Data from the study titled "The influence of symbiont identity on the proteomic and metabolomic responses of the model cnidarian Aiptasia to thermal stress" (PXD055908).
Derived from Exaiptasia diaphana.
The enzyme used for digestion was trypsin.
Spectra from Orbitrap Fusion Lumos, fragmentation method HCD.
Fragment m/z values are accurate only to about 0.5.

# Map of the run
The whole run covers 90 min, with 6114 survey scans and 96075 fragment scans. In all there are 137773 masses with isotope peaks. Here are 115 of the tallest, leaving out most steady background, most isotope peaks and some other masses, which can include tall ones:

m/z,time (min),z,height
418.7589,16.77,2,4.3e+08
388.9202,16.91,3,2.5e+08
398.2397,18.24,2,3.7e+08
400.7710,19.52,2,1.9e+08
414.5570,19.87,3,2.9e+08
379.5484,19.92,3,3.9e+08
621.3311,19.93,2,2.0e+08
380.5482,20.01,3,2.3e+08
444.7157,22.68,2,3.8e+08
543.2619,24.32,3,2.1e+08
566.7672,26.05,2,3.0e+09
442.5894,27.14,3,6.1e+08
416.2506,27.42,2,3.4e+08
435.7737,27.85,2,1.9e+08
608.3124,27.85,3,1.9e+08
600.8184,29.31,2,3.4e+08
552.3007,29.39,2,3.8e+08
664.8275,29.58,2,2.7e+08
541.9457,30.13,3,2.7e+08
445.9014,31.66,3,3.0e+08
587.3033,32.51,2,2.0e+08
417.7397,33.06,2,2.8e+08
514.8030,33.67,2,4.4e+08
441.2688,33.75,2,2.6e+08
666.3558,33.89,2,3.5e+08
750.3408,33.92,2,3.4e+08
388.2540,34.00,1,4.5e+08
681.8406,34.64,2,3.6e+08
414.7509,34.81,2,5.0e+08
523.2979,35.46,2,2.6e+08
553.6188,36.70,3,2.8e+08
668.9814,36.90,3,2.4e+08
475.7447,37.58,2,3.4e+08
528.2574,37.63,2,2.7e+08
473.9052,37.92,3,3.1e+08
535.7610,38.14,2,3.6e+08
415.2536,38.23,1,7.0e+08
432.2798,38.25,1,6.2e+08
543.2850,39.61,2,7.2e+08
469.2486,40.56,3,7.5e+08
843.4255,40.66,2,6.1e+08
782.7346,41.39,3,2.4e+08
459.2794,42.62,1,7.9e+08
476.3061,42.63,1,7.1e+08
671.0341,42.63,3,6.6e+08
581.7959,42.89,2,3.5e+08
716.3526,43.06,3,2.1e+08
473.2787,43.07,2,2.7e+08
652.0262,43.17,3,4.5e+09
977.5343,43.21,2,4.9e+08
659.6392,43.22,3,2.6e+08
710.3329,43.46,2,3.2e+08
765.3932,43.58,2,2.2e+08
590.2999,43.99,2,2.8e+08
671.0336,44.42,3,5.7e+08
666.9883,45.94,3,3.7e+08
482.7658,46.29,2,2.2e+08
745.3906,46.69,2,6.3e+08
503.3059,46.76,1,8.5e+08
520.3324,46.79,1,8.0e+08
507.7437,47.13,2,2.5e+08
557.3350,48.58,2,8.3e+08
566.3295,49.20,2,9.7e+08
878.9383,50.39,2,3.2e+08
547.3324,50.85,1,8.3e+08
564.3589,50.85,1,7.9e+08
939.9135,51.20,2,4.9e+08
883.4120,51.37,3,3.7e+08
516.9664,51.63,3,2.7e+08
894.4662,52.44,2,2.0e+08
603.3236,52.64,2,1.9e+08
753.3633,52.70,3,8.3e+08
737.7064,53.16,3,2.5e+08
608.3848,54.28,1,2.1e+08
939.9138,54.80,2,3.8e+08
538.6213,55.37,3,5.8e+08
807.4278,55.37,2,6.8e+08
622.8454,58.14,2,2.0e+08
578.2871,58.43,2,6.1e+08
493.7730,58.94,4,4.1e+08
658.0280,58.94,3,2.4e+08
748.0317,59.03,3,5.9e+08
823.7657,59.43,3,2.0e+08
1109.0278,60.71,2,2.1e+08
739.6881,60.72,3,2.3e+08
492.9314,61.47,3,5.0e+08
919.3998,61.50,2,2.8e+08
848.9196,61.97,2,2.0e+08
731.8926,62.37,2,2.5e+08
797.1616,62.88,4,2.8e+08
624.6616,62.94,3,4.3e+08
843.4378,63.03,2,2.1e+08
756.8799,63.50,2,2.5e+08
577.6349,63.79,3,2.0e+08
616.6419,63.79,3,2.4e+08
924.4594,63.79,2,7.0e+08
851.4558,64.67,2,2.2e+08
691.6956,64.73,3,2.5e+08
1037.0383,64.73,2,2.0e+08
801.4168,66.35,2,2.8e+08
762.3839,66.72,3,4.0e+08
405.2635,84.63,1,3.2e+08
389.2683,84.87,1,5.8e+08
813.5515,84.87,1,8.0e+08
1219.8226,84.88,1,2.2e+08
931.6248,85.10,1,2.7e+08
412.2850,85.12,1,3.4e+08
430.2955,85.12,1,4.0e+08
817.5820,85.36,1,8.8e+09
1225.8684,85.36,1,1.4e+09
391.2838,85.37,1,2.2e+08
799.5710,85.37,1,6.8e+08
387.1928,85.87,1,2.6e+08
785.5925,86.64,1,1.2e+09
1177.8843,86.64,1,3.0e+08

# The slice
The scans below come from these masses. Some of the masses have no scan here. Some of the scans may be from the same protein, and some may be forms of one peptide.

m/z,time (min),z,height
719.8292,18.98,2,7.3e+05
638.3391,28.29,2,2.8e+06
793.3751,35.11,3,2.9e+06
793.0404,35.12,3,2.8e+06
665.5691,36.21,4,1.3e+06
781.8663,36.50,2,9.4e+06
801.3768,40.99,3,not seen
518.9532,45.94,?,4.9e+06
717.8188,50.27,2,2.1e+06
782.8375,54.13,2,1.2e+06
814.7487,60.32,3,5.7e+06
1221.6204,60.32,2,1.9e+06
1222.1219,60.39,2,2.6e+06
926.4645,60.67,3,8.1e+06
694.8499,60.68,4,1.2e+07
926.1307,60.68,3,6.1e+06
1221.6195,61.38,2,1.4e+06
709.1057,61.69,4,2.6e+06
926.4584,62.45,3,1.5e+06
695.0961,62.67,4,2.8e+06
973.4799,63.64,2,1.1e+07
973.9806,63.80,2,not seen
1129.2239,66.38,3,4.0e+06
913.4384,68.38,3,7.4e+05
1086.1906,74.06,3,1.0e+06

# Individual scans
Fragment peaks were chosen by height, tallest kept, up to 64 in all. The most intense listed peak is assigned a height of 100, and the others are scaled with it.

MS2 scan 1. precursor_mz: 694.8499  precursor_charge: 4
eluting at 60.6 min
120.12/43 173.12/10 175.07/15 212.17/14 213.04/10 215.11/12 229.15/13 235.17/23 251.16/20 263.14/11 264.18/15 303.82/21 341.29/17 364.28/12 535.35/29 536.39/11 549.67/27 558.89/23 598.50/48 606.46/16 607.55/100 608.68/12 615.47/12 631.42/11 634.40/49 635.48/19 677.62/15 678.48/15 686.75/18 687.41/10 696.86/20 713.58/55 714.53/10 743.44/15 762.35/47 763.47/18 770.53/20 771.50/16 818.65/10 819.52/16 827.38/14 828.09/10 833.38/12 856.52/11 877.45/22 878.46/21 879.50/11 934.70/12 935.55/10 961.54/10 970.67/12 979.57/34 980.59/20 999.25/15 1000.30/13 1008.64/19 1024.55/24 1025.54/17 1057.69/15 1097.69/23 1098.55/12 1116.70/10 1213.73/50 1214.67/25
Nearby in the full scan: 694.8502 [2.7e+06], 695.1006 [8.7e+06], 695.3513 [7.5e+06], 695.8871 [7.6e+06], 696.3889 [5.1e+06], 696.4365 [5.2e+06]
Leading candidate: LHINGVQFDVNNPDPHTSLNEFIR
Probability: 0.99
Lower-ranked matches: none in contention
Source protein: FAD-binding PCMH-type domain-containing protein (A0A913X1S1)
Annotation: 120.12 (imm(F)), 175.07 (y1), 251.16 (b2), 364.28 (b3), 535.35 (b5), 536.39 (b5+i), 558.89 (y9^2), 607.55 (y10^2), 634.40 (b6), 635.48 (b6+i), 678.48 (y5), 713.58 (y12^2), 762.35 (b7), 763.47 (b7+i), 770.53 (y13^2), 827.38 (y14^2), 878.46 (y7), 879.50 (y7+i), 934.70 (y16^2), 961.54 (y8-H2O), 979.57 (y8), 980.59 (y8+i), 1024.55 (b9), 1025.54 (b9+i), 1116.70 (y9), 1213.73 (y10), 1214.67 (y10+i)

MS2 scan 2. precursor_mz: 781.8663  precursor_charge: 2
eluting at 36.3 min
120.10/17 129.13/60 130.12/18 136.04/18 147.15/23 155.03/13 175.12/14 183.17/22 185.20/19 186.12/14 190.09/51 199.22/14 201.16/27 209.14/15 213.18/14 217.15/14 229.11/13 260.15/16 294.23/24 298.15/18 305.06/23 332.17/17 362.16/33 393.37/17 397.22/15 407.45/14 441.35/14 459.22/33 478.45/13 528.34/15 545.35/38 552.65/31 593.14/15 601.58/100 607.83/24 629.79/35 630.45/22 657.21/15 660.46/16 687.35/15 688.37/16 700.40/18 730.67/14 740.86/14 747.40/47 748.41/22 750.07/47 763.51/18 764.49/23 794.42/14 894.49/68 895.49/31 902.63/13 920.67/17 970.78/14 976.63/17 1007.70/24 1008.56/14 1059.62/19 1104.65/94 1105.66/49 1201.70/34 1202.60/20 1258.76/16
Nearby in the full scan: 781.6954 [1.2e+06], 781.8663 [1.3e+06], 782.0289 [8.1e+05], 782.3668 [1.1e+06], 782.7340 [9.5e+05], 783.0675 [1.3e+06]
Leading candidate: (+42.01)-M(+15.99)DGPPLFSDQNRK
Probability: 0.99
Lower-ranked matches: none in contention
Source protein: FAD-binding PCMH-type domain-containing protein (A0A913X1S1)
Annotation: 120.10 (imm(F)), 129.13 (y1-H2O), 147.15 (y1), 190.09 (b1), 305.06 (b2), 362.16 (b3), 459.22 (b4), 528.34 (y4-NH3 or a5), 545.35 (y4), 552.65 (y9^2), 601.58 (y10^2), 629.79 (y11^2), 660.46 (y5), 687.35 (y12^2), 747.40 (y6), 748.41 (y6+i), 894.49 (y7), 895.49 (y7+i), 1007.70 (y8), 1008.56 (y8+i), 1104.65 (y9), 1105.66 (y9+i), 1201.70 (y10), 1202.60 (y10+i), 1258.76 (y11)

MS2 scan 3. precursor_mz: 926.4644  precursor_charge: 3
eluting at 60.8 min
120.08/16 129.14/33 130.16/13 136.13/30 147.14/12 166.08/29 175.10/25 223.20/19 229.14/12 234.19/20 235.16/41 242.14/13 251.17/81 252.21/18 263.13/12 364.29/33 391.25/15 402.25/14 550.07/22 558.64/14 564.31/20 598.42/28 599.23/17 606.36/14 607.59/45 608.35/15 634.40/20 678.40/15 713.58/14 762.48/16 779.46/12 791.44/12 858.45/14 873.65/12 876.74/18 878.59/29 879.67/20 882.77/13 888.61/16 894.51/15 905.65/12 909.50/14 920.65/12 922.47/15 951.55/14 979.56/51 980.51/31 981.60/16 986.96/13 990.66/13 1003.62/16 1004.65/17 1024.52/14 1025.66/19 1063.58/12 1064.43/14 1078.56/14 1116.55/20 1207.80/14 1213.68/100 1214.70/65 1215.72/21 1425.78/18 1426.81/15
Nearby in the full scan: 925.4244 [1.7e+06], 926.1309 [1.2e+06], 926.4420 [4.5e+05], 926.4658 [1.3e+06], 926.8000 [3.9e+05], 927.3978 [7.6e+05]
Leading candidate: LHINGVQFDVNNPDPHTSLNEFIR picked at isotope +1
Probability: 0.99
Lower-ranked matches: none in contention
Source protein: FAD-binding PCMH-type domain-containing protein (A0A913X1S1)
Annotation: 120.08 (imm(F)), 175.10 (y1), 223.20 (a2), 251.17 (b2), 364.29 (b3), 564.31 (y4), 606.36 (a6), 607.59 (y10^2), 634.40 (b6), 678.40 (y5), 713.58 (y12^2), 762.48 (b7), 791.44 (y6), 878.59 (y7), 879.67 (y7+i), 888.61 (y23^3), 909.50 (b8), 979.56 (y8), 980.51 (y8+i), 1024.52 (b9), 1116.55 (y9), 1213.68 (y10), 1214.70 (y10+i), 1425.78 (y12), 1426.81 (y12+i)

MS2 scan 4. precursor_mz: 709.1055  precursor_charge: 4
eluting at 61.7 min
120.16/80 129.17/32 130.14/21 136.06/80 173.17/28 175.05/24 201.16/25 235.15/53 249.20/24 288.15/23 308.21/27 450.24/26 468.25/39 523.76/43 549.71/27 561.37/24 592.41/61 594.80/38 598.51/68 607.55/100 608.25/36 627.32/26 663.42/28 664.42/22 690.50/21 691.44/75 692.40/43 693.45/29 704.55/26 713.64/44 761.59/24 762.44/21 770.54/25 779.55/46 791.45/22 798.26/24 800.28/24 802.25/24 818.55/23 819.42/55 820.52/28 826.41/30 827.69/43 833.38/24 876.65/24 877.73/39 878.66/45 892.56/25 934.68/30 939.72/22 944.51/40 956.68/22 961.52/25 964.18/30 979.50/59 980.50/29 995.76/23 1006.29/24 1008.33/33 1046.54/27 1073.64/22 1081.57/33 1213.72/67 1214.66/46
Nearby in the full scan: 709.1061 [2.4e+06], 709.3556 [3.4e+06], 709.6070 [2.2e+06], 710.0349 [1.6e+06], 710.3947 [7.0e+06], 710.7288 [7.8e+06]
Leading candidate: LH(+57.02)INGVQFDVNNPDPHTSLNEFIR
Probability: 0.45
Lower-ranked matches: (+57.02)-LHINGVQFDVNNPDPHTSLNEFIR 0.25; anything else 0.30
Source protein: FAD-binding PCMH-type domain-containing protein (A0A913X1S1), if the peptide is right
Annotation under the best match: 120.16 (imm(F)), 175.05 (y1), 288.15 (y2), 308.21 (b2), 592.41 (b5), 607.55 (y10^2), 663.42 (a6), 691.44 (b6), 692.40 (b6+i), 713.64 (y12^2), 770.54 (y13^2), 791.45 (y6), 818.55 (y14-H2O^2), 819.42 (b7), 820.52 (b7+i), 827.69 (y14^2), 878.66 (y7), 934.68 (y16^2), 961.52 (y8-H2O), 979.50 (y8), 980.50 (y8+i), 1008.33 (y17^2), 1081.57 (b9), 1213.72 (y10), 1214.66 (y10+i)

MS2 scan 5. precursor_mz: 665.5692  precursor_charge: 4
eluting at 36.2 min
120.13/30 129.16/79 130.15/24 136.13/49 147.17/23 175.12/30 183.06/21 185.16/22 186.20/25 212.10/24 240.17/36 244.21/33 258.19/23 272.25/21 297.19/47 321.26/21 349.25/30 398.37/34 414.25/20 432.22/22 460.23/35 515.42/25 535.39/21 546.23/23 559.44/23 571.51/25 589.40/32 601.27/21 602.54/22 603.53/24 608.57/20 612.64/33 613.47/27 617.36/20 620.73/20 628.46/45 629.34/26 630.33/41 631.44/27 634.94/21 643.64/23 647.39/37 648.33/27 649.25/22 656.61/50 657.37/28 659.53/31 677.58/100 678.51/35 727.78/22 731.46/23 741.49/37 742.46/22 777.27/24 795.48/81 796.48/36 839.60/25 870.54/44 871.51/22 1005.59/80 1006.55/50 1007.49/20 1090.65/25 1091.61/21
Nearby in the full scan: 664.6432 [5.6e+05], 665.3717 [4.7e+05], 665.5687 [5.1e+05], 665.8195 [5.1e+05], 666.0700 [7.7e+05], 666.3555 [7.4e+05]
Leading candidate: EKNLYEEGQNTPGGHPIPYC(+57.02)SIR
Probability: 0.99
Lower-ranked matches: none in contention
Source protein: a variant or close relative of FAD-binding PCMH-type domain-containing protein (A0A913X1S1)
Annotation: 136.13 (imm(Y)), 175.12 (y1), 240.17 (b2-H2O), 258.19 (b2), 398.37 (y6^2), 535.39 (y4), 603.53 (b10^2), 677.58 (y12^2), 727.78 (y13^2), 795.48 (y6), 796.48 (y6+i), 1005.59 (y8)

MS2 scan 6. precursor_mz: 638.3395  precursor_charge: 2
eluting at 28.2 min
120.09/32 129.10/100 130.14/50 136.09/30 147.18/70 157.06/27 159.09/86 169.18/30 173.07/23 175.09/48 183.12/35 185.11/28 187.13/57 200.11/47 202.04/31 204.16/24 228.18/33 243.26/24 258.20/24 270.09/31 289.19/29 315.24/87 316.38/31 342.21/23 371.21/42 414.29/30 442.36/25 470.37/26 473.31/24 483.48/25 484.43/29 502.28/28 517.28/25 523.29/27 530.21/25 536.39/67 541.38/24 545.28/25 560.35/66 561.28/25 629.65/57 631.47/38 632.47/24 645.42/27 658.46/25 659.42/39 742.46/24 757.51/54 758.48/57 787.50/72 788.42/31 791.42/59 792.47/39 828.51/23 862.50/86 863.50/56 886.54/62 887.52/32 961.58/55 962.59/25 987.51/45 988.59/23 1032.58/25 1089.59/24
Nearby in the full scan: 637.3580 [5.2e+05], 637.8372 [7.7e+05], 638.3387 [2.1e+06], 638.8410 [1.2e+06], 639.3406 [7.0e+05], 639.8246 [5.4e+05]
Leading candidate: SVQVAC(+57.02)ASALAAK
Probability: 0.99
Lower-ranked matches: none in contention
Source protein: a variant or close relative of FAD-binding PCMH-type domain-containing protein (A0A913X1S1)
Annotation: 129.10 (y1-H2O), 147.18 (y1), 159.09 (a2), 169.18 (b2-H2O), 187.13 (b2), 200.11 (y2-H2O), 289.19 (y3), 315.24 (b3), 414.29 (b4), 473.31 (y5), 545.28 (y11^2), 560.35 (y6), 561.28 (y6+i), 629.65 (prec-H2O^2), 631.47 (y7), 645.42 (b6), 791.42 (y8), 792.47 (y8+i), 862.50 (y9), 863.50 (y9+i), 961.58 (y10), 962.59 (y10+i), 987.51 (b10), 988.59 (b10+i), 1089.59 (y11)

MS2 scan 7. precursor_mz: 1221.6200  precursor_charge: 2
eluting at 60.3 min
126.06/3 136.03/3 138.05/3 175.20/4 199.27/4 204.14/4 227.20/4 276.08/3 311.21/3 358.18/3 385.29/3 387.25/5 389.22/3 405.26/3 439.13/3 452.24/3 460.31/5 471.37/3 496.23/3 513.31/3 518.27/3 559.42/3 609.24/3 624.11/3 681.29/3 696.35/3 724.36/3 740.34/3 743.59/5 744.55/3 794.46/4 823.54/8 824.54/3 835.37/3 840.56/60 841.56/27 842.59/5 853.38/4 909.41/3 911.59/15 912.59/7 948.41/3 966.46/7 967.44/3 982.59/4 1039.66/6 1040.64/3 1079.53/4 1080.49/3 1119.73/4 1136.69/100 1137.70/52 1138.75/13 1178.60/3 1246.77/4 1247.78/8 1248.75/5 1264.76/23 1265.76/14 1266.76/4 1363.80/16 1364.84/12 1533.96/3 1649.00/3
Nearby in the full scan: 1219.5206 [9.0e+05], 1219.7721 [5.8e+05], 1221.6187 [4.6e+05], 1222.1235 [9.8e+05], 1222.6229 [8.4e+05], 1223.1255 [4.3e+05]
Leading candidate: ILEDC(+57.02)YN(+0.98)GIVQPGAAPPSVATLR
Probability: 0.99
Lower-ranked matches: none in contention
Source protein: FAD-binding PCMH-type domain-containing protein (A0A913X1S1)
Annotation: 136.03 (imm(Y)), 175.20 (y1), 199.27 (a2), 227.20 (b2), 389.22 (y3), 460.31 (y4), 471.37 (b4), 559.42 (y5), 743.59 (y7), 744.55 (y7+i), 794.46 (b6), 823.54 (y8-NH3), 824.54 (y8-NH3+i), 840.56 (y8), 841.56 (y8+i), 909.41 (b7), 911.59 (y9), 912.59 (y9+i), 948.41 (b8-H2O), 966.46 (b8), 967.44 (b8+i), 982.59 (y10), 1039.66 (y11), 1040.64 (y11+i), 1079.53 (b9), 1080.49 (b9+i), 1119.73 (y12-NH3), 1136.69 (y12), 1137.70 (y12+i), 1178.60 (b10), 1246.77 (y13-H2O), 1247.78 (y13-NH3), 1248.75 (y13-NH3+i), 1264.76 (y13), 1265.76 (y13+i), 1363.80 (y14), 1364.84 (y14+i), 1533.96 (y16), 1649.00 (y17)

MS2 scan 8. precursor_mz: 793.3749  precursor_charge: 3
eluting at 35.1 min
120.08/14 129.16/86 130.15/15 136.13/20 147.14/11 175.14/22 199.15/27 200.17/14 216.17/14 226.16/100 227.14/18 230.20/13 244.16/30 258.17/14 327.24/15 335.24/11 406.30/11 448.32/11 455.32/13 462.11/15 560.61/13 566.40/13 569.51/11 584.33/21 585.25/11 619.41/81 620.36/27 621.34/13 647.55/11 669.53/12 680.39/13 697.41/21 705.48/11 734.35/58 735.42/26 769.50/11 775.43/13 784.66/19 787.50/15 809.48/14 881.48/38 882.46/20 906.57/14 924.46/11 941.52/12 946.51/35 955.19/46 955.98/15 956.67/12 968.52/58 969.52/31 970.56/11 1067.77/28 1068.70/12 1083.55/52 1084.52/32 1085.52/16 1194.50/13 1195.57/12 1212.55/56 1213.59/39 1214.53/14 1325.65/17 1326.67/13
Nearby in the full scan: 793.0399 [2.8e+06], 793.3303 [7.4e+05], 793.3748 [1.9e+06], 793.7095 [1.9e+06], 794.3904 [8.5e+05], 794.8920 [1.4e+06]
Leading candidate: ENPKPTKQ(+0.98)QIEDSFDGNIC(+57.02)R picked at isotope +1
Probability: 0.60
Lower-ranked matches: ENPKPTKQQ(+0.98)IEDSFDGNIC(+57.02)R picked at isotope +1 0.30
Source protein: FAD-binding PCMH-type domain-containing protein (A0A913X1S1)
Annotation under the best match: 120.08 (imm(F)), 175.14 (y1), 216.17 (a2), 226.16 (b2-H2O), 244.16 (b2), 335.24 (y2), 448.32 (y3), 566.40 (b5), 619.41 (y5), 620.36 (y5+i), 705.48 (b12^2), 734.35 (y6), 735.42 (y6+i), 787.50 (prec-H2O^3), 881.48 (y7), 882.46 (y7+i), 906.57 (b8-H2O or y15^2), 924.46 (b8), 955.19 (y16^2), 956.67 (b17-H2O^2), 968.52 (y8), 969.52 (y8+i), 1067.77 (y18^2), 1083.55 (y9), 1084.52 (y9+i), 1212.55 (y10), 1213.59 (y10+i), 1325.65 (y11), 1326.67 (y11+i)

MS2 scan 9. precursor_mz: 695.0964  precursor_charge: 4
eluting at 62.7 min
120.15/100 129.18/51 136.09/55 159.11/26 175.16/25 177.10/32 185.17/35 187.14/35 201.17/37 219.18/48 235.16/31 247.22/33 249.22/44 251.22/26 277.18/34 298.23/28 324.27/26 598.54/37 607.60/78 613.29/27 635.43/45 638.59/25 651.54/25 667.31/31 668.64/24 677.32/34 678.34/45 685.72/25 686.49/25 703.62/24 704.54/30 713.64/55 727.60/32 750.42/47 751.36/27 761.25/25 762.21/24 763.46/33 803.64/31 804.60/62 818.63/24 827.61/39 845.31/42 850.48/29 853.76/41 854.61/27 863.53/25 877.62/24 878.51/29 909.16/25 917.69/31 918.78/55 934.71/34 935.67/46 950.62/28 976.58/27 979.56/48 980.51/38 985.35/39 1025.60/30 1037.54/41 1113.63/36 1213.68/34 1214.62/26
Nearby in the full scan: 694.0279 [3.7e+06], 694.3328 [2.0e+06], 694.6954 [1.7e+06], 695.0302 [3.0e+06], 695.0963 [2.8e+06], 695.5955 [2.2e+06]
Against scan 1, the neutral mass is about 0.99 Da heavier. The peaks in common include that scan's y1, y5, y7, y8, y10, y12^2, y14^2 and y16^2.
Leading candidate: LHIN(+0.98)GVQFDVNNPDPHTSLNEFIR
Probability: 0.90
Lower-ranked matches: none in contention
Source protein: FAD-binding PCMH-type domain-containing protein (A0A913X1S1)
Annotation: 120.15 (imm(F)), 175.16 (y1), 251.22 (b2), 635.43 (b6), 677.32 (b12^2), 678.34 (y5), 704.54 (y12-H2O^2), 713.64 (y12^2), 763.46 (b7), 818.63 (y14-H2O^2), 827.61 (y14^2), 878.51 (y7), 934.71 (y16^2), 950.62 (b17^2), 979.56 (y8), 980.51 (y8+i), 1025.60 (b9), 1213.68 (y10), 1214.62 (y10+i)

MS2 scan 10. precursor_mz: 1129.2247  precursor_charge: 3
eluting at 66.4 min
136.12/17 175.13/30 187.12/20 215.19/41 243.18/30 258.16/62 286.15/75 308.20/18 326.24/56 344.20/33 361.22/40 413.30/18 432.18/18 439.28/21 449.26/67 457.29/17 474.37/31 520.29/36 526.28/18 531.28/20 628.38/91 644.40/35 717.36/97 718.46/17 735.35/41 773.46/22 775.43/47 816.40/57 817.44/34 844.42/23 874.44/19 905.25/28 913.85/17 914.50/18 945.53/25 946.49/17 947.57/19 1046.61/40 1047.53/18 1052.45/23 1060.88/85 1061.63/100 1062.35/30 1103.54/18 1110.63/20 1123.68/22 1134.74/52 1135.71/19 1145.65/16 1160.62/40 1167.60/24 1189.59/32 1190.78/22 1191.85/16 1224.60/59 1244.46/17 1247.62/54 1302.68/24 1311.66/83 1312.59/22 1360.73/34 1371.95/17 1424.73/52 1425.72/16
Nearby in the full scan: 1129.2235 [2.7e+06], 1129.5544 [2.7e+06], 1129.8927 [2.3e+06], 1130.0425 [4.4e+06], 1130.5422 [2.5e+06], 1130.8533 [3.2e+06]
Leading candidate: EITLSVNSC(+57.02)LFPLYAANGC(+57.02)EVTTAEGIGNRK picked at isotope +1
Probability: 0.98
Lower-ranked matches: none in contention
Source protein: FAD-binding PCMH-type domain-containing protein (A0A913X1S1)
Annotation: 136.12 (imm(Y)), 215.19 (a2), 243.18 (b2), 326.24 (b3-H2O), 344.20 (b3), 439.28 (b4-H2O), 457.29 (b4), 474.37 (y4), 526.28 (b5-H2O), 644.40 (y6), 773.46 (y7), 844.42 (y8 or b8), 874.44 (y17^2), 945.53 (y9), 946.49 (y9+i), 1046.61 (y10), 1047.53 (y10+i), 1060.88 (y20^2), 1134.74 (y21^2), 1145.65 (y11), 1247.62 (b11-NH3), 1371.95 (y25^2)

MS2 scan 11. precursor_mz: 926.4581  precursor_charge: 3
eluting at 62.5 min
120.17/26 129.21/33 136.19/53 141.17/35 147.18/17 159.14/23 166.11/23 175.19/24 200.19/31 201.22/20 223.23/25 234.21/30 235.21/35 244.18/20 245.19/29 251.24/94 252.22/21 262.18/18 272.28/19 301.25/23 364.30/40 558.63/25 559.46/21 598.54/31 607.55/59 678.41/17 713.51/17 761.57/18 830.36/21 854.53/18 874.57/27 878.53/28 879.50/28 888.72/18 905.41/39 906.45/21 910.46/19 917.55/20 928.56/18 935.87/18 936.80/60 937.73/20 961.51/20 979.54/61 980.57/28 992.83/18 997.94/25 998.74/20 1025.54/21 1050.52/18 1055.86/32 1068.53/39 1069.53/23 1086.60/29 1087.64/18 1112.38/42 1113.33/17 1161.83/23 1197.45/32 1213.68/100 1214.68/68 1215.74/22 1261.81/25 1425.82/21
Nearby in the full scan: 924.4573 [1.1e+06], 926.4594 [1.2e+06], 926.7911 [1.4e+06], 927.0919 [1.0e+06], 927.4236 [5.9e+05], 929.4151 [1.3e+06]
The same neutral mass as scan 9, at another charge and at about the same time. Shared peaks include scan 9's b2, b9, y1, y5, y7, y8, y10 and y12^2.
Leading candidate: LHIN(+0.98)GVQFDVNNPDPHTSLNEFIR
Probability: 0.75
Lower-ranked matches: LHINGVQ(+0.98)FDVNNPDPHTSLNEFIR 0.10; anything else 0.15
Source protein: FAD-binding PCMH-type domain-containing protein (A0A913X1S1)
Annotation under the best match: 120.17 (imm(F)), 175.19 (y1), 223.23 (a2), 251.24 (b2), 364.30 (b3), 607.55 (y10^2), 678.41 (y5), 713.51 (y12^2), 878.53 (y7), 910.46 (b8), 961.51 (y8-H2O), 979.54 (y8), 980.57 (y8+i), 1025.54 (b9), 1050.52 (b19^2), 1213.68 (y10), 1214.68 (y10+i), 1425.82 (y12)

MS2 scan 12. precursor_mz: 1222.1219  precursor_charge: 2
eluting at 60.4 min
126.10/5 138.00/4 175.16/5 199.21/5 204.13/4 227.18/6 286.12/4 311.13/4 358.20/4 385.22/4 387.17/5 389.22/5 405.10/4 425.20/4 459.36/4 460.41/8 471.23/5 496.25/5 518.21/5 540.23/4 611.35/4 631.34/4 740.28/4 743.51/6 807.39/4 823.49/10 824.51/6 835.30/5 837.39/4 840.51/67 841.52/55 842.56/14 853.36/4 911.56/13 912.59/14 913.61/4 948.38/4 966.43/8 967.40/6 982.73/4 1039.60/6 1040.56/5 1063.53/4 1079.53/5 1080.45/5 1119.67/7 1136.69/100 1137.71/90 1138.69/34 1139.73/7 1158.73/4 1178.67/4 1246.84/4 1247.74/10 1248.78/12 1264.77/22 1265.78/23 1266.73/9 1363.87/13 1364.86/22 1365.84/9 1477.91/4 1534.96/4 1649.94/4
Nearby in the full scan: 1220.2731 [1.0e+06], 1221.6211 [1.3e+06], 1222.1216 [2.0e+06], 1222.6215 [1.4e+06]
Leading candidate: ILEDC(+57.02)YN(+0.98)GIVQPGAAPPSVATLR picked at isotope +1
Probability: 0.90
Lower-ranked matches: none in contention
Source protein: FAD-binding PCMH-type domain-containing protein (A0A913X1S1)
Annotation: 175.16 (y1), 199.21 (a2), 227.18 (b2), 389.22 (y3), 460.41 (y4), 471.23 (b4), 631.34 (b5), 743.51 (y7), 823.49 (y8-NH3), 824.51 (y8-NH3+i), 840.51 (y8), 911.56 (y9), 948.38 (b8-H2O), 966.43 (b8), 967.40 (b8+i), 982.73 (y10), 1039.60 (y11), 1079.53 (b9), 1119.67 (y12-NH3), 1136.69 (y12), 1137.71 (y12+i), 1178.67 (b10), 1246.84 (y13-H2O), 1247.74 (y13-NH3), 1264.77 (y13), 1363.87 (y14)

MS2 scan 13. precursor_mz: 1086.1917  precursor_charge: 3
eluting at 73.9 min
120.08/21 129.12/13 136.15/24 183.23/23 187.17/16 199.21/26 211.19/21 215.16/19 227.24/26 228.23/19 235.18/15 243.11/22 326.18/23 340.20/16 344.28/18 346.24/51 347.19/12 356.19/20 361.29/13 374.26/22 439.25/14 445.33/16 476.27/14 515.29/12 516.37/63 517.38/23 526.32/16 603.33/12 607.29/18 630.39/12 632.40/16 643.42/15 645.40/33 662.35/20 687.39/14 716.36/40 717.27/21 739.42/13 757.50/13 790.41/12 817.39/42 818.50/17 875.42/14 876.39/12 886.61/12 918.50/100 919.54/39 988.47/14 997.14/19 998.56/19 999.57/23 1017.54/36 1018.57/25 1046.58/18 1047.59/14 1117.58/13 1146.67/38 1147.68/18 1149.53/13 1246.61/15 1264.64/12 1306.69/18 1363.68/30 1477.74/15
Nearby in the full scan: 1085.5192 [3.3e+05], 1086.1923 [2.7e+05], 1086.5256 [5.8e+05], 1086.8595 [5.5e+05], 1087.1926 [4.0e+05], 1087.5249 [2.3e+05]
Leading candidate: EITLSVNSC(+57.02)LFPLYAANGC(+57.02)EVTTAEGIGNR
Probability: 0.99
Lower-ranked matches: none in contention
Source protein: FAD-binding PCMH-type domain-containing protein (A0A913X1S1)
Annotation: 120.08 (imm(F)), 136.15 (imm(Y)), 215.16 (a2), 243.11 (b2), 326.18 (b3-H2O), 344.28 (b3), 346.24 (y3), 439.25 (b4-H2O), 516.37 (y5), 517.38 (y5+i), 526.32 (b5-H2O), 643.42 (b6), 645.40 (y6), 716.36 (y7), 717.27 (y7+i), 739.42 (b7-H2O or y14^2), 757.50 (b7), 817.39 (y8), 818.50 (y8+i), 918.50 (y9), 919.54 (y9+i), 997.14 (y19^2), 999.57 (y10-H2O), 1017.54 (y10), 1018.57 (y10+i), 1117.58 (b10), 1146.67 (y11), 1147.68 (y11+i), 1246.61 (b11-H2O), 1264.64 (b11), 1306.69 (y12), 1363.68 (y13), 1477.74 (y14)

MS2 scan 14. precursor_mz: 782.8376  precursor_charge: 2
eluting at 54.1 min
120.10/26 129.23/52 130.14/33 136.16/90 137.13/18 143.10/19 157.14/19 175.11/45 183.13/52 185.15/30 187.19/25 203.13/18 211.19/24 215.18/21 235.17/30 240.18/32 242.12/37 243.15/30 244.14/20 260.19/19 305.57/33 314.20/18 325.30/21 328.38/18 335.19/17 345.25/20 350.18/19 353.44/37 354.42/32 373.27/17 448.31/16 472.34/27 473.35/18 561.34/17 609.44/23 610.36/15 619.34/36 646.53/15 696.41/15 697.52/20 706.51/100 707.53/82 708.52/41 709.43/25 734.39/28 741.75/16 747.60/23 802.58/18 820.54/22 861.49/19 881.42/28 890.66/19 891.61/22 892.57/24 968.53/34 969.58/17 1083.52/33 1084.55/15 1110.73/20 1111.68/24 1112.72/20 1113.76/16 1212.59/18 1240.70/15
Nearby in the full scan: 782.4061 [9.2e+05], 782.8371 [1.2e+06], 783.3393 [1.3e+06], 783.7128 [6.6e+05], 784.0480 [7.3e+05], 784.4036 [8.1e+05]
Leading candidate: (-17.03)-QQIEDSFDGNIC(+57.02)R
Probability: 0.99
Lower-ranked matches: none in contention
Source protein: FAD-binding PCMH-type domain-containing protein (A0A913X1S1)
Annotation: 120.10 (imm(F)), 157.14 (y1-H2O), 175.11 (y1), 240.18 (b2), 325.30 (a3), 335.19 (y2 or b3-H2O), 448.31 (y3), 619.34 (y5), 734.39 (y6), 881.42 (y7), 968.53 (y8), 969.58 (y8+i), 1083.52 (y9), 1084.55 (y9+i), 1212.59 (y10)

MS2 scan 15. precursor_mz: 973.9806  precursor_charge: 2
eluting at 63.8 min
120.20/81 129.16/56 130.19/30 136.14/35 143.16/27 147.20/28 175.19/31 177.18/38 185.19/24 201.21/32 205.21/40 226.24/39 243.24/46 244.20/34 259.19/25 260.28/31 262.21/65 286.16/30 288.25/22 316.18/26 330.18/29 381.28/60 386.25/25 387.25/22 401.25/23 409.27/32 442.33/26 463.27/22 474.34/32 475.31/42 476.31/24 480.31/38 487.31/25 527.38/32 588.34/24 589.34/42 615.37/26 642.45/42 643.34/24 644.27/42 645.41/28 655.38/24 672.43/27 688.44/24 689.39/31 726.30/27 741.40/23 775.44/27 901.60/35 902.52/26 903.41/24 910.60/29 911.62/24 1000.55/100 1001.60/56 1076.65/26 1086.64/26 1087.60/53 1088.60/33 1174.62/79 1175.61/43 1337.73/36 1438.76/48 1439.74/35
Leading candidate: GFGFVTYSSPQSVDDVLK picked at isotope +1
Probability: 0.99
Lower-ranked matches: none in contention
Source protein: RRM domain-containing protein (A0A913YWD3)
Annotation: 120.20 (imm(F)), 129.16 (y1-H2O), 136.14 (imm(Y)), 147.20 (y1), 177.18 (a2), 205.21 (b2), 260.28 (y2), 262.21 (b3), 381.28 (a4), 409.27 (b4), 474.34 (y4), 480.31 (a5), 589.34 (y5), 688.44 (y6), 775.44 (y7), 1000.55 (y9), 1001.60 (y9+i), 1087.60 (y10), 1088.60 (y10+i), 1174.62 (y11), 1175.61 (y11+i), 1337.73 (y12), 1438.76 (y13), 1439.74 (y13+i)

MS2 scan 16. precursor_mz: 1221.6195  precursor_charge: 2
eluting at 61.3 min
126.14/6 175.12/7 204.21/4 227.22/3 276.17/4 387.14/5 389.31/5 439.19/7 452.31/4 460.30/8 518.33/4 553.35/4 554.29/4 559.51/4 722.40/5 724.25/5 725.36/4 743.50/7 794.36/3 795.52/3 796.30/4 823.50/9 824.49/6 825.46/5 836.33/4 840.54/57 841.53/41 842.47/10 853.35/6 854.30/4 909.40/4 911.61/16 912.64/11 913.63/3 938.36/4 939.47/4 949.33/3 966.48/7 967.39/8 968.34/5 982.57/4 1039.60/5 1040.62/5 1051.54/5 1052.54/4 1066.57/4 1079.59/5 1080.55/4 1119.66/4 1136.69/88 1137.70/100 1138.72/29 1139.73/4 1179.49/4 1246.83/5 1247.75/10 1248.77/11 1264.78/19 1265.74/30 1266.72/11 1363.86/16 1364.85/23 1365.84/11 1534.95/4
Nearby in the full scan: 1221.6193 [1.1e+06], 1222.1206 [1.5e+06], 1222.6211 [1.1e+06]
Same precursor as scan 7. Shared peaks include that scan's y7, y8, y9, y10, y11, y12, y13 and y14.
Leading candidate: ILEDC(+57.02)YN(+0.98)GIVQPGAAPPSVATLR
Probability: 0.85
Lower-ranked matches: anything else 0.15
Source protein: FAD-binding PCMH-type domain-containing protein (A0A913X1S1)
Annotation: 175.12 (y1), 227.22 (b2), 389.31 (y3), 460.30 (y4), 559.51 (y5), 743.50 (y7), 794.36 (b6), 823.50 (y8-NH3), 824.49 (y8-NH3+i), 840.54 (y8), 909.40 (b7), 911.61 (y9), 912.64 (y9+i), 938.36 (a8), 949.33 (b8-NH3), 966.48 (b8), 982.57 (y10), 1039.60 (y11), 1051.54 (a9), 1079.59 (b9), 1080.55 (b9+i), 1119.66 (y12-NH3), 1136.69 (y12), 1246.83 (y13-H2O), 1247.75 (y13-NH3), 1264.78 (y13), 1363.86 (y14)

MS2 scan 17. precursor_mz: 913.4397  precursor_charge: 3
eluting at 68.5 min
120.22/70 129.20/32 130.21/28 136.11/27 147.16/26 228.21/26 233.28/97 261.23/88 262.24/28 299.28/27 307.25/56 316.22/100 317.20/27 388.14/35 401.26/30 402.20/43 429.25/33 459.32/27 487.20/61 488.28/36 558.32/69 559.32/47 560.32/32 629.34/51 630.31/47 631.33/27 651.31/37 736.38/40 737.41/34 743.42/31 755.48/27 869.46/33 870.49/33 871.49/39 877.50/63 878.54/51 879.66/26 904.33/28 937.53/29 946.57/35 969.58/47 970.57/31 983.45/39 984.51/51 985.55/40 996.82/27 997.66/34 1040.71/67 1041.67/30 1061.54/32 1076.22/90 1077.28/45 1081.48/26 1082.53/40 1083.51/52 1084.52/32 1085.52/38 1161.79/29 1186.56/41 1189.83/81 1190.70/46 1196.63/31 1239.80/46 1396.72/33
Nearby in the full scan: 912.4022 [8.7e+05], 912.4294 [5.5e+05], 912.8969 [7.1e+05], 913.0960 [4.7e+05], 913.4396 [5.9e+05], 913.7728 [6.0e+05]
Leading candidate: IFVGGLASTTTEDDIRDYFTEVC(+57.02)K picked at isotope +1
Probability: 0.90
Lower-ranked matches: none in contention
Source protein: RRM domain-containing protein (A0A913YWD3)
Annotation: 120.22 (imm(F)), 129.20 (y1-H2O), 136.11 (imm(Y)), 147.16 (y1), 233.28 (a2), 261.23 (b2), 307.25 (y2), 388.14 (y3-H2O), 755.48 (y19^3), 937.53 (y15-H2O^2), 946.57 (y7 or y15^2), 996.82 (y16^2), 1040.71 (y17^2), 1061.54 (y8), 1076.22 (y18^2), 1189.83 (y21^2)

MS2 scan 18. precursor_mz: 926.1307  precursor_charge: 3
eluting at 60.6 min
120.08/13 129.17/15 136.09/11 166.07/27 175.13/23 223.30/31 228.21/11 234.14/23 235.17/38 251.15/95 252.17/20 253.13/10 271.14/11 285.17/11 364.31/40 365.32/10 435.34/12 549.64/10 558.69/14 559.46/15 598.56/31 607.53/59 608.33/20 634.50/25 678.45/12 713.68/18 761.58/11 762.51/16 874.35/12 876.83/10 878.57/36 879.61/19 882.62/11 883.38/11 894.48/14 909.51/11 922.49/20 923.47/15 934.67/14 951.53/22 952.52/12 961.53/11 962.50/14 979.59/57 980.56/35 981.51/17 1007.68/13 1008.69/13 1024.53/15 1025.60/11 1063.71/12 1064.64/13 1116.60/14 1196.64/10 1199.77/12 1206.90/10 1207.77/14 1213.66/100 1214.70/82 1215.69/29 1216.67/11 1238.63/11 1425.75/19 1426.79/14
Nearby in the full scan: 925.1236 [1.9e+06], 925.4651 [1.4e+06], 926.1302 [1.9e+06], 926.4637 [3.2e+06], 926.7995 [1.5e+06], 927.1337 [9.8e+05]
Same neutral mass as scan 1, at another charge and at about the same time. Shared peaks include scan 1's y5, y7, y8, y9, y10, y10^2, y12^2 and y16^2.
Leading candidate: LHINGVQFDVNNPDPHTSLNEFIR
Probability: 0.99
Lower-ranked matches: none in contention
Source protein: FAD-binding PCMH-type domain-containing protein (A0A913X1S1)
Annotation: 120.08 (imm(F)), 175.13 (y1), 223.30 (a2), 251.15 (b2), 364.31 (b3), 365.32 (b3+i), 435.34 (y3), 607.53 (y10^2), 634.50 (b6), 678.45 (y5), 713.68 (y12^2), 762.51 (b7), 878.57 (y7), 879.61 (y7+i), 909.51 (b8), 934.67 (y16^2), 961.53 (y8-H2O), 979.59 (y8), 980.56 (y8+i), 1024.53 (b9), 1025.60 (b9+i), 1116.60 (y9), 1196.64 (y10-NH3), 1213.66 (y10), 1214.70 (y10+i), 1425.75 (y12), 1426.79 (y12+i)

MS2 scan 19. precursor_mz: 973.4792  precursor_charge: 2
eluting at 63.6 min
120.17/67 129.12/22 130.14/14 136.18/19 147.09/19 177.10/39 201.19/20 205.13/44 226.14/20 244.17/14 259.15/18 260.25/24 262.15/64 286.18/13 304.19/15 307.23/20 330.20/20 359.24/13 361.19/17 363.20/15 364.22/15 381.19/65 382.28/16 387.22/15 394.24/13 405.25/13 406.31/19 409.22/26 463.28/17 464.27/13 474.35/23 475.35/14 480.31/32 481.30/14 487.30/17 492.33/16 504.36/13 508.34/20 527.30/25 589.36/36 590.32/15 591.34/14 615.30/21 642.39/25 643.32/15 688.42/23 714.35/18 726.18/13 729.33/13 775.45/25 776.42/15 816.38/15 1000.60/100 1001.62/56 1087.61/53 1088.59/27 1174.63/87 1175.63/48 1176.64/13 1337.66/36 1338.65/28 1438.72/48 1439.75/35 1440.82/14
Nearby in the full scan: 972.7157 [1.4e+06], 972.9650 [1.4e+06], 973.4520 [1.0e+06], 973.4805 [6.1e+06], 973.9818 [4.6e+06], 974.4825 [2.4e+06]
Leading candidate: GFGFVTYSSPQSVDDVLK
Probability: 0.99
Lower-ranked matches: none in contention
Source protein: RRM domain-containing protein (A0A913YWD3)
Annotation: 120.17 (imm(F)), 129.12 (y1-H2O), 136.18 (imm(Y)), 147.09 (y1), 177.10 (a2), 205.13 (b2), 244.17 (b3-H2O), 260.25 (y2), 262.15 (b3), 359.24 (y3), 381.19 (a4), 409.22 (b4), 474.35 (y4), 480.31 (a5), 508.34 (b5), 589.36 (y5), 590.32 (y5+i), 688.42 (y6), 775.45 (y7), 776.42 (y7+i), 1000.60 (y9), 1001.62 (y9+i), 1087.61 (y10), 1088.59 (y10+i), 1174.63 (y11), 1175.63 (y11+i), 1337.66 (y12), 1338.65 (y12+i), 1438.72 (y13), 1439.75 (y13+i)

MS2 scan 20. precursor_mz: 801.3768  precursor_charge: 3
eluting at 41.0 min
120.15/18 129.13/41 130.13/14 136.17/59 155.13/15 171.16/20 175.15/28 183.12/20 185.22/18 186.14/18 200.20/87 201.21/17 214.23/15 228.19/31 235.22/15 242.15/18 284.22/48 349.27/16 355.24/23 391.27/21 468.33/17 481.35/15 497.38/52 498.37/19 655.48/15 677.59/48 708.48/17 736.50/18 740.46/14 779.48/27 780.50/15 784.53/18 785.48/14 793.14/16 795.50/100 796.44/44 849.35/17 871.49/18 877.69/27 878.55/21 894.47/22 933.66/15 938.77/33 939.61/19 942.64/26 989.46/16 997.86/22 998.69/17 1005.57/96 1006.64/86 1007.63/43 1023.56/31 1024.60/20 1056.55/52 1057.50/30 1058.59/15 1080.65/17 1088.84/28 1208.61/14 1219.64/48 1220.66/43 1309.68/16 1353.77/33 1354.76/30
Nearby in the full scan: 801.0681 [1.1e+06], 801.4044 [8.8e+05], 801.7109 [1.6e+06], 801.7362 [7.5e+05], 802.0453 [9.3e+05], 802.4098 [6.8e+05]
Against scan 5, the neutral mass is about 257.14 Da lighter. Recurring here: scan 5's y1, y8 and y12^2.
Leading candidate: NLYEEGQNTPGGHPIPYC(+57.02)SIR
Probability: 0.99
Lower-ranked matches: none in contention
Source protein: a variant or close relative of FAD-binding PCMH-type domain-containing protein (A0A913X1S1)
Annotation: 136.17 (imm(Y)), 175.15 (y1), 200.20 (a2), 228.19 (b2), 391.27 (b3), 677.59 (y12^2), 849.35 (y15^2), 877.69 (y16^2), 1005.57 (y8), 1353.77 (y12), 1354.76 (y12+i)

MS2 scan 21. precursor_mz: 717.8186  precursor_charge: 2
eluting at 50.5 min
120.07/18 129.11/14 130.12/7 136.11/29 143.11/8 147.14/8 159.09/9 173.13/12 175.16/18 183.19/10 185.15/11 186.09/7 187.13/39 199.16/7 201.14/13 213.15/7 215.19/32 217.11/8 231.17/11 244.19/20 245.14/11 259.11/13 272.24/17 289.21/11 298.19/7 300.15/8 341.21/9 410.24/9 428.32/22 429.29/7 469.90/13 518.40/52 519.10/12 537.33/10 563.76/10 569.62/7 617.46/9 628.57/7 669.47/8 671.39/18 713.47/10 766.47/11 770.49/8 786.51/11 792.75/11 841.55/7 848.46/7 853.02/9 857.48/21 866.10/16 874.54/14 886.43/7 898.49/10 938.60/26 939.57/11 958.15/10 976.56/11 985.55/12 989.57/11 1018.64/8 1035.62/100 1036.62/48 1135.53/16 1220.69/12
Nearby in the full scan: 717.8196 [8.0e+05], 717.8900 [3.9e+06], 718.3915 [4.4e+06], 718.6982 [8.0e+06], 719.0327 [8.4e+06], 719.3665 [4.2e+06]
Relative to scan 2, the neutral mass is about 128.10 Da lighter. Shifted by that mass, divided by the ion's charge: scan 2's y7 to 766.47 (y6 here), y9 to 976.56 (y8 here), y10^2 to 537.33 (y9^2 here).
Leading candidate: (+42.01)-M(+15.99)DGPPLFSDQNR
Probability: 0.70
Lower-ranked matches: anything else 0.30
Source protein: FAD-binding PCMH-type domain-containing protein (A0A913X1S1), if the peptide is right
Annotation: 120.07 (imm(F)), 175.16 (y1), 289.21 (y2), 537.33 (y9^2), 669.47 (b6), 766.47 (y6), 886.43 (b8-NH3), 976.56 (y8), 1018.64 (b9)

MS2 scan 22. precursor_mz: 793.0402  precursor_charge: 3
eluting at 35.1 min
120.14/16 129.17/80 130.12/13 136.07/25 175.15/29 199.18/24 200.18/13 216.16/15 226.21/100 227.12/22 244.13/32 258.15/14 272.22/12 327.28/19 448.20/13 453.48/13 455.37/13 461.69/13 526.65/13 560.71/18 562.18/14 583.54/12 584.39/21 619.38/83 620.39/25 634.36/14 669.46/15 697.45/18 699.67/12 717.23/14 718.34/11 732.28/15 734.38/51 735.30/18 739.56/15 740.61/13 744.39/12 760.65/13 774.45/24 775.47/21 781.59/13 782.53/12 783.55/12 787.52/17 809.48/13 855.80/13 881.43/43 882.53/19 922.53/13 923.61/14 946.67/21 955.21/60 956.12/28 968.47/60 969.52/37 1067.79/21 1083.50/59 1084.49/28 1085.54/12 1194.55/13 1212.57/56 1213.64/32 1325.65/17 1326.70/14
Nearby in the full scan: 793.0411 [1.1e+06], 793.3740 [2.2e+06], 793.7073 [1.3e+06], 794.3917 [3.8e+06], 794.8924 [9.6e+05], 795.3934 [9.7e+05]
Relative to scan 14, the neutral mass is about 812.44 Da heavier. The peaks in common include that scan's y1, y3, y5, y6, y7, y8, y9 and y10.
Leading candidate: ENPKPTKQQ(+0.98)IEDSFDGNIC(+57.02)R
Probability: 0.55
Lower-ranked matches: ENPKPTKQ(+0.98)QIEDSFDGNIC(+57.02)R 0.40
Source protein: FAD-binding PCMH-type domain-containing protein (A0A913X1S1)
Annotation under the best match: 120.14 (imm(F)), 175.15 (y1), 216.16 (a2), 226.21 (b2-H2O or b4-H2O^2), 244.13 (b2), 448.20 (y3), 562.18 (y4), 583.54 (b10^2), 619.38 (y5), 620.39 (y5+i), 734.38 (y6), 735.30 (y6+i), 855.80 (y14^2), 881.43 (y7), 882.53 (y7+i), 923.61 (b8), 955.21 (y16^2), 968.47 (y8), 969.52 (y8+i), 1067.79 (y18^2), 1083.50 (y9), 1084.49 (y9+i), 1194.55 (y10-H2O), 1212.57 (y10), 1213.64 (y10+i), 1325.65 (y11), 1326.70 (y11+i)

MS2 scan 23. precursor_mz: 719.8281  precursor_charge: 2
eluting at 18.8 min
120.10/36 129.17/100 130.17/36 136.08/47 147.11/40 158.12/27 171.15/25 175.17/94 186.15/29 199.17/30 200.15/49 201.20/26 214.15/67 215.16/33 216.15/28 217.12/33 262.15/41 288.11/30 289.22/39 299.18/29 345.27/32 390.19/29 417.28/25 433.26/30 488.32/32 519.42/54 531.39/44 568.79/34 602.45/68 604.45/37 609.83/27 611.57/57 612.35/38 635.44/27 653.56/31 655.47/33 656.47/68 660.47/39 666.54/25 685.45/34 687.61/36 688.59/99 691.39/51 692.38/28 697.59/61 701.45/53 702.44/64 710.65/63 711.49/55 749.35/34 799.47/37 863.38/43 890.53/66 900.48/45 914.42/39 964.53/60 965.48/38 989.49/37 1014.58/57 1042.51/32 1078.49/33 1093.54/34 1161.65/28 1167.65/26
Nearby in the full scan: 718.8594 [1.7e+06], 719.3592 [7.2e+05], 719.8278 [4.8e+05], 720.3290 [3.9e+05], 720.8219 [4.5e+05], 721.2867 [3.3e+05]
Leading candidate: VNFNTNM(+15.99)ANQGGR
Probability: 0.99
Lower-ranked matches: none in contention
Source protein: a variant or close relative of FAD-binding PCMH-type domain-containing protein (A0A913X1S1)
Annotation: 120.10 (imm(F)), 158.12 (y1-NH3), 175.17 (y1), 186.15 (a2), 214.15 (b2), 289.22 (y3), 417.28 (y4), 531.39 (y5), 602.45 (y6), 710.65 (prec-H2O^2), 749.35 (y7), 863.38 (y8), 964.53 (y9), 965.48 (y9+i), 1078.49 (y10)

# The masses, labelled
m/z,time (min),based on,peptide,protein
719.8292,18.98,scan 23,VNFNTNM(+15.99)ANQGGR,a variant or close relative of FAD-binding PCMH-type domain-containing protein (A0A913X1S1)
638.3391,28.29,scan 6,SVQVAC(+57.02)ASALAAK,a variant or close relative of FAD-binding PCMH-type domain-containing protein (A0A913X1S1)
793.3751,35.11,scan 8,ENPKPTKQ(+0.98)QIEDSFDGNIC(+57.02)R picked at isotope +1 (uncertain),FAD-binding PCMH-type domain-containing protein (A0A913X1S1)
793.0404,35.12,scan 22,ENPKPTKQQ(+0.98)IEDSFDGNIC(+57.02)R (site uncertain),FAD-binding PCMH-type domain-containing protein (A0A913X1S1)
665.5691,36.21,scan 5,EKNLYEEGQNTPGGHPIPYC(+57.02)SIR,a variant or close relative of FAD-binding PCMH-type domain-containing protein (A0A913X1S1)
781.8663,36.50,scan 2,(+42.01)-M(+15.99)DGPPLFSDQNRK,FAD-binding PCMH-type domain-containing protein (A0A913X1S1)
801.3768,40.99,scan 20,NLYEEGQNTPGGHPIPYC(+57.02)SIR,a variant or close relative of FAD-binding PCMH-type domain-containing protein (A0A913X1S1)
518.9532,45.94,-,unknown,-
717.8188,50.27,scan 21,(+42.01)-M(+15.99)DGPPLFSDQNR (uncertain),"FAD-binding PCMH-type domain-containing protein (A0A913X1S1), if the peptide is right"
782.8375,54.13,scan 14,(-17.03)-QQIEDSFDGNIC(+57.02)R,FAD-binding PCMH-type domain-containing protein (A0A913X1S1)
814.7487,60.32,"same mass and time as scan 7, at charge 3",ILEDC(+57.02)YN(+0.98)GIVQPGAAPPSVATLR,FAD-binding PCMH-type domain-containing protein (A0A913X1S1)
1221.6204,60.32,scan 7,ILEDC(+57.02)YN(+0.98)GIVQPGAAPPSVATLR,FAD-binding PCMH-type domain-containing protein (A0A913X1S1)
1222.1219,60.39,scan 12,ILEDC(+57.02)YN(+0.98)GIVQPGAAPPSVATLR picked at isotope +1,FAD-binding PCMH-type domain-containing protein (A0A913X1S1)
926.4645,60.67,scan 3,LHINGVQFDVNNPDPHTSLNEFIR picked at isotope +1,FAD-binding PCMH-type domain-containing protein (A0A913X1S1)
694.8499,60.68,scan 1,LHINGVQFDVNNPDPHTSLNEFIR,FAD-binding PCMH-type domain-containing protein (A0A913X1S1)
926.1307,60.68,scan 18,LHINGVQFDVNNPDPHTSLNEFIR,FAD-binding PCMH-type domain-containing protein (A0A913X1S1)
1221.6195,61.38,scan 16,ILEDC(+57.02)YN(+0.98)GIVQPGAAPPSVATLR,FAD-binding PCMH-type domain-containing protein (A0A913X1S1)
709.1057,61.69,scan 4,LH(+57.02)INGVQFDVNNPDPHTSLNEFIR (only a guess),"FAD-binding PCMH-type domain-containing protein (A0A913X1S1), if the peptide is right"
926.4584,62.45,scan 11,LHIN(+0.98)GVQFDVNNPDPHTSLNEFIR (site uncertain),FAD-binding PCMH-type domain-containing protein (A0A913X1S1)
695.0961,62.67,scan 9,LHIN(+0.98)GVQFDVNNPDPHTSLNEFIR,FAD-binding PCMH-type domain-containing protein (A0A913X1S1)
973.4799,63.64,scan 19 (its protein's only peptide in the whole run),GFGFVTYSSPQSVDDVLK,RRM domain-containing protein (A0A913YWD3) (rests on one peptide)
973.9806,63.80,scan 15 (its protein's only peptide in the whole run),GFGFVTYSSPQSVDDVLK picked at isotope +1,RRM domain-containing protein (A0A913YWD3) (rests on one peptide)
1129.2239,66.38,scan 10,EITLSVNSC(+57.02)LFPLYAANGC(+57.02)EVTTAEGIGNRK picked at isotope +1,FAD-binding PCMH-type domain-containing protein (A0A913X1S1)
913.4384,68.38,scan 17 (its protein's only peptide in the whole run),IFVGGLASTTTEDDIRDYFTEVC(+57.02)K picked at isotope +1,RRM domain-containing protein (A0A913YWD3) (rests on one peptide)
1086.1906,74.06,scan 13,EITLSVNSC(+57.02)LFPLYAANGC(+57.02)EVTTAEGIGNR,FAD-binding PCMH-type domain-containing protein (A0A913X1S1)

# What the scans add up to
- Scans 1, 2, 3, 5, 6, 7, 8, 9, 10, 11, 12, 13, 14, 16, 18, 20, 22 and 23: 11 peptides of FAD-binding PCMH-type domain-containing protein (A0A913X1S1) or of its close relatives. Scans 4 and 21 may belong here too.
- Scans 15, 17 and 19: 2 peptides of RRM domain-containing protein (A0A913YWD3). These scans cover residues 48-65 and 99-122 of its 467 residues.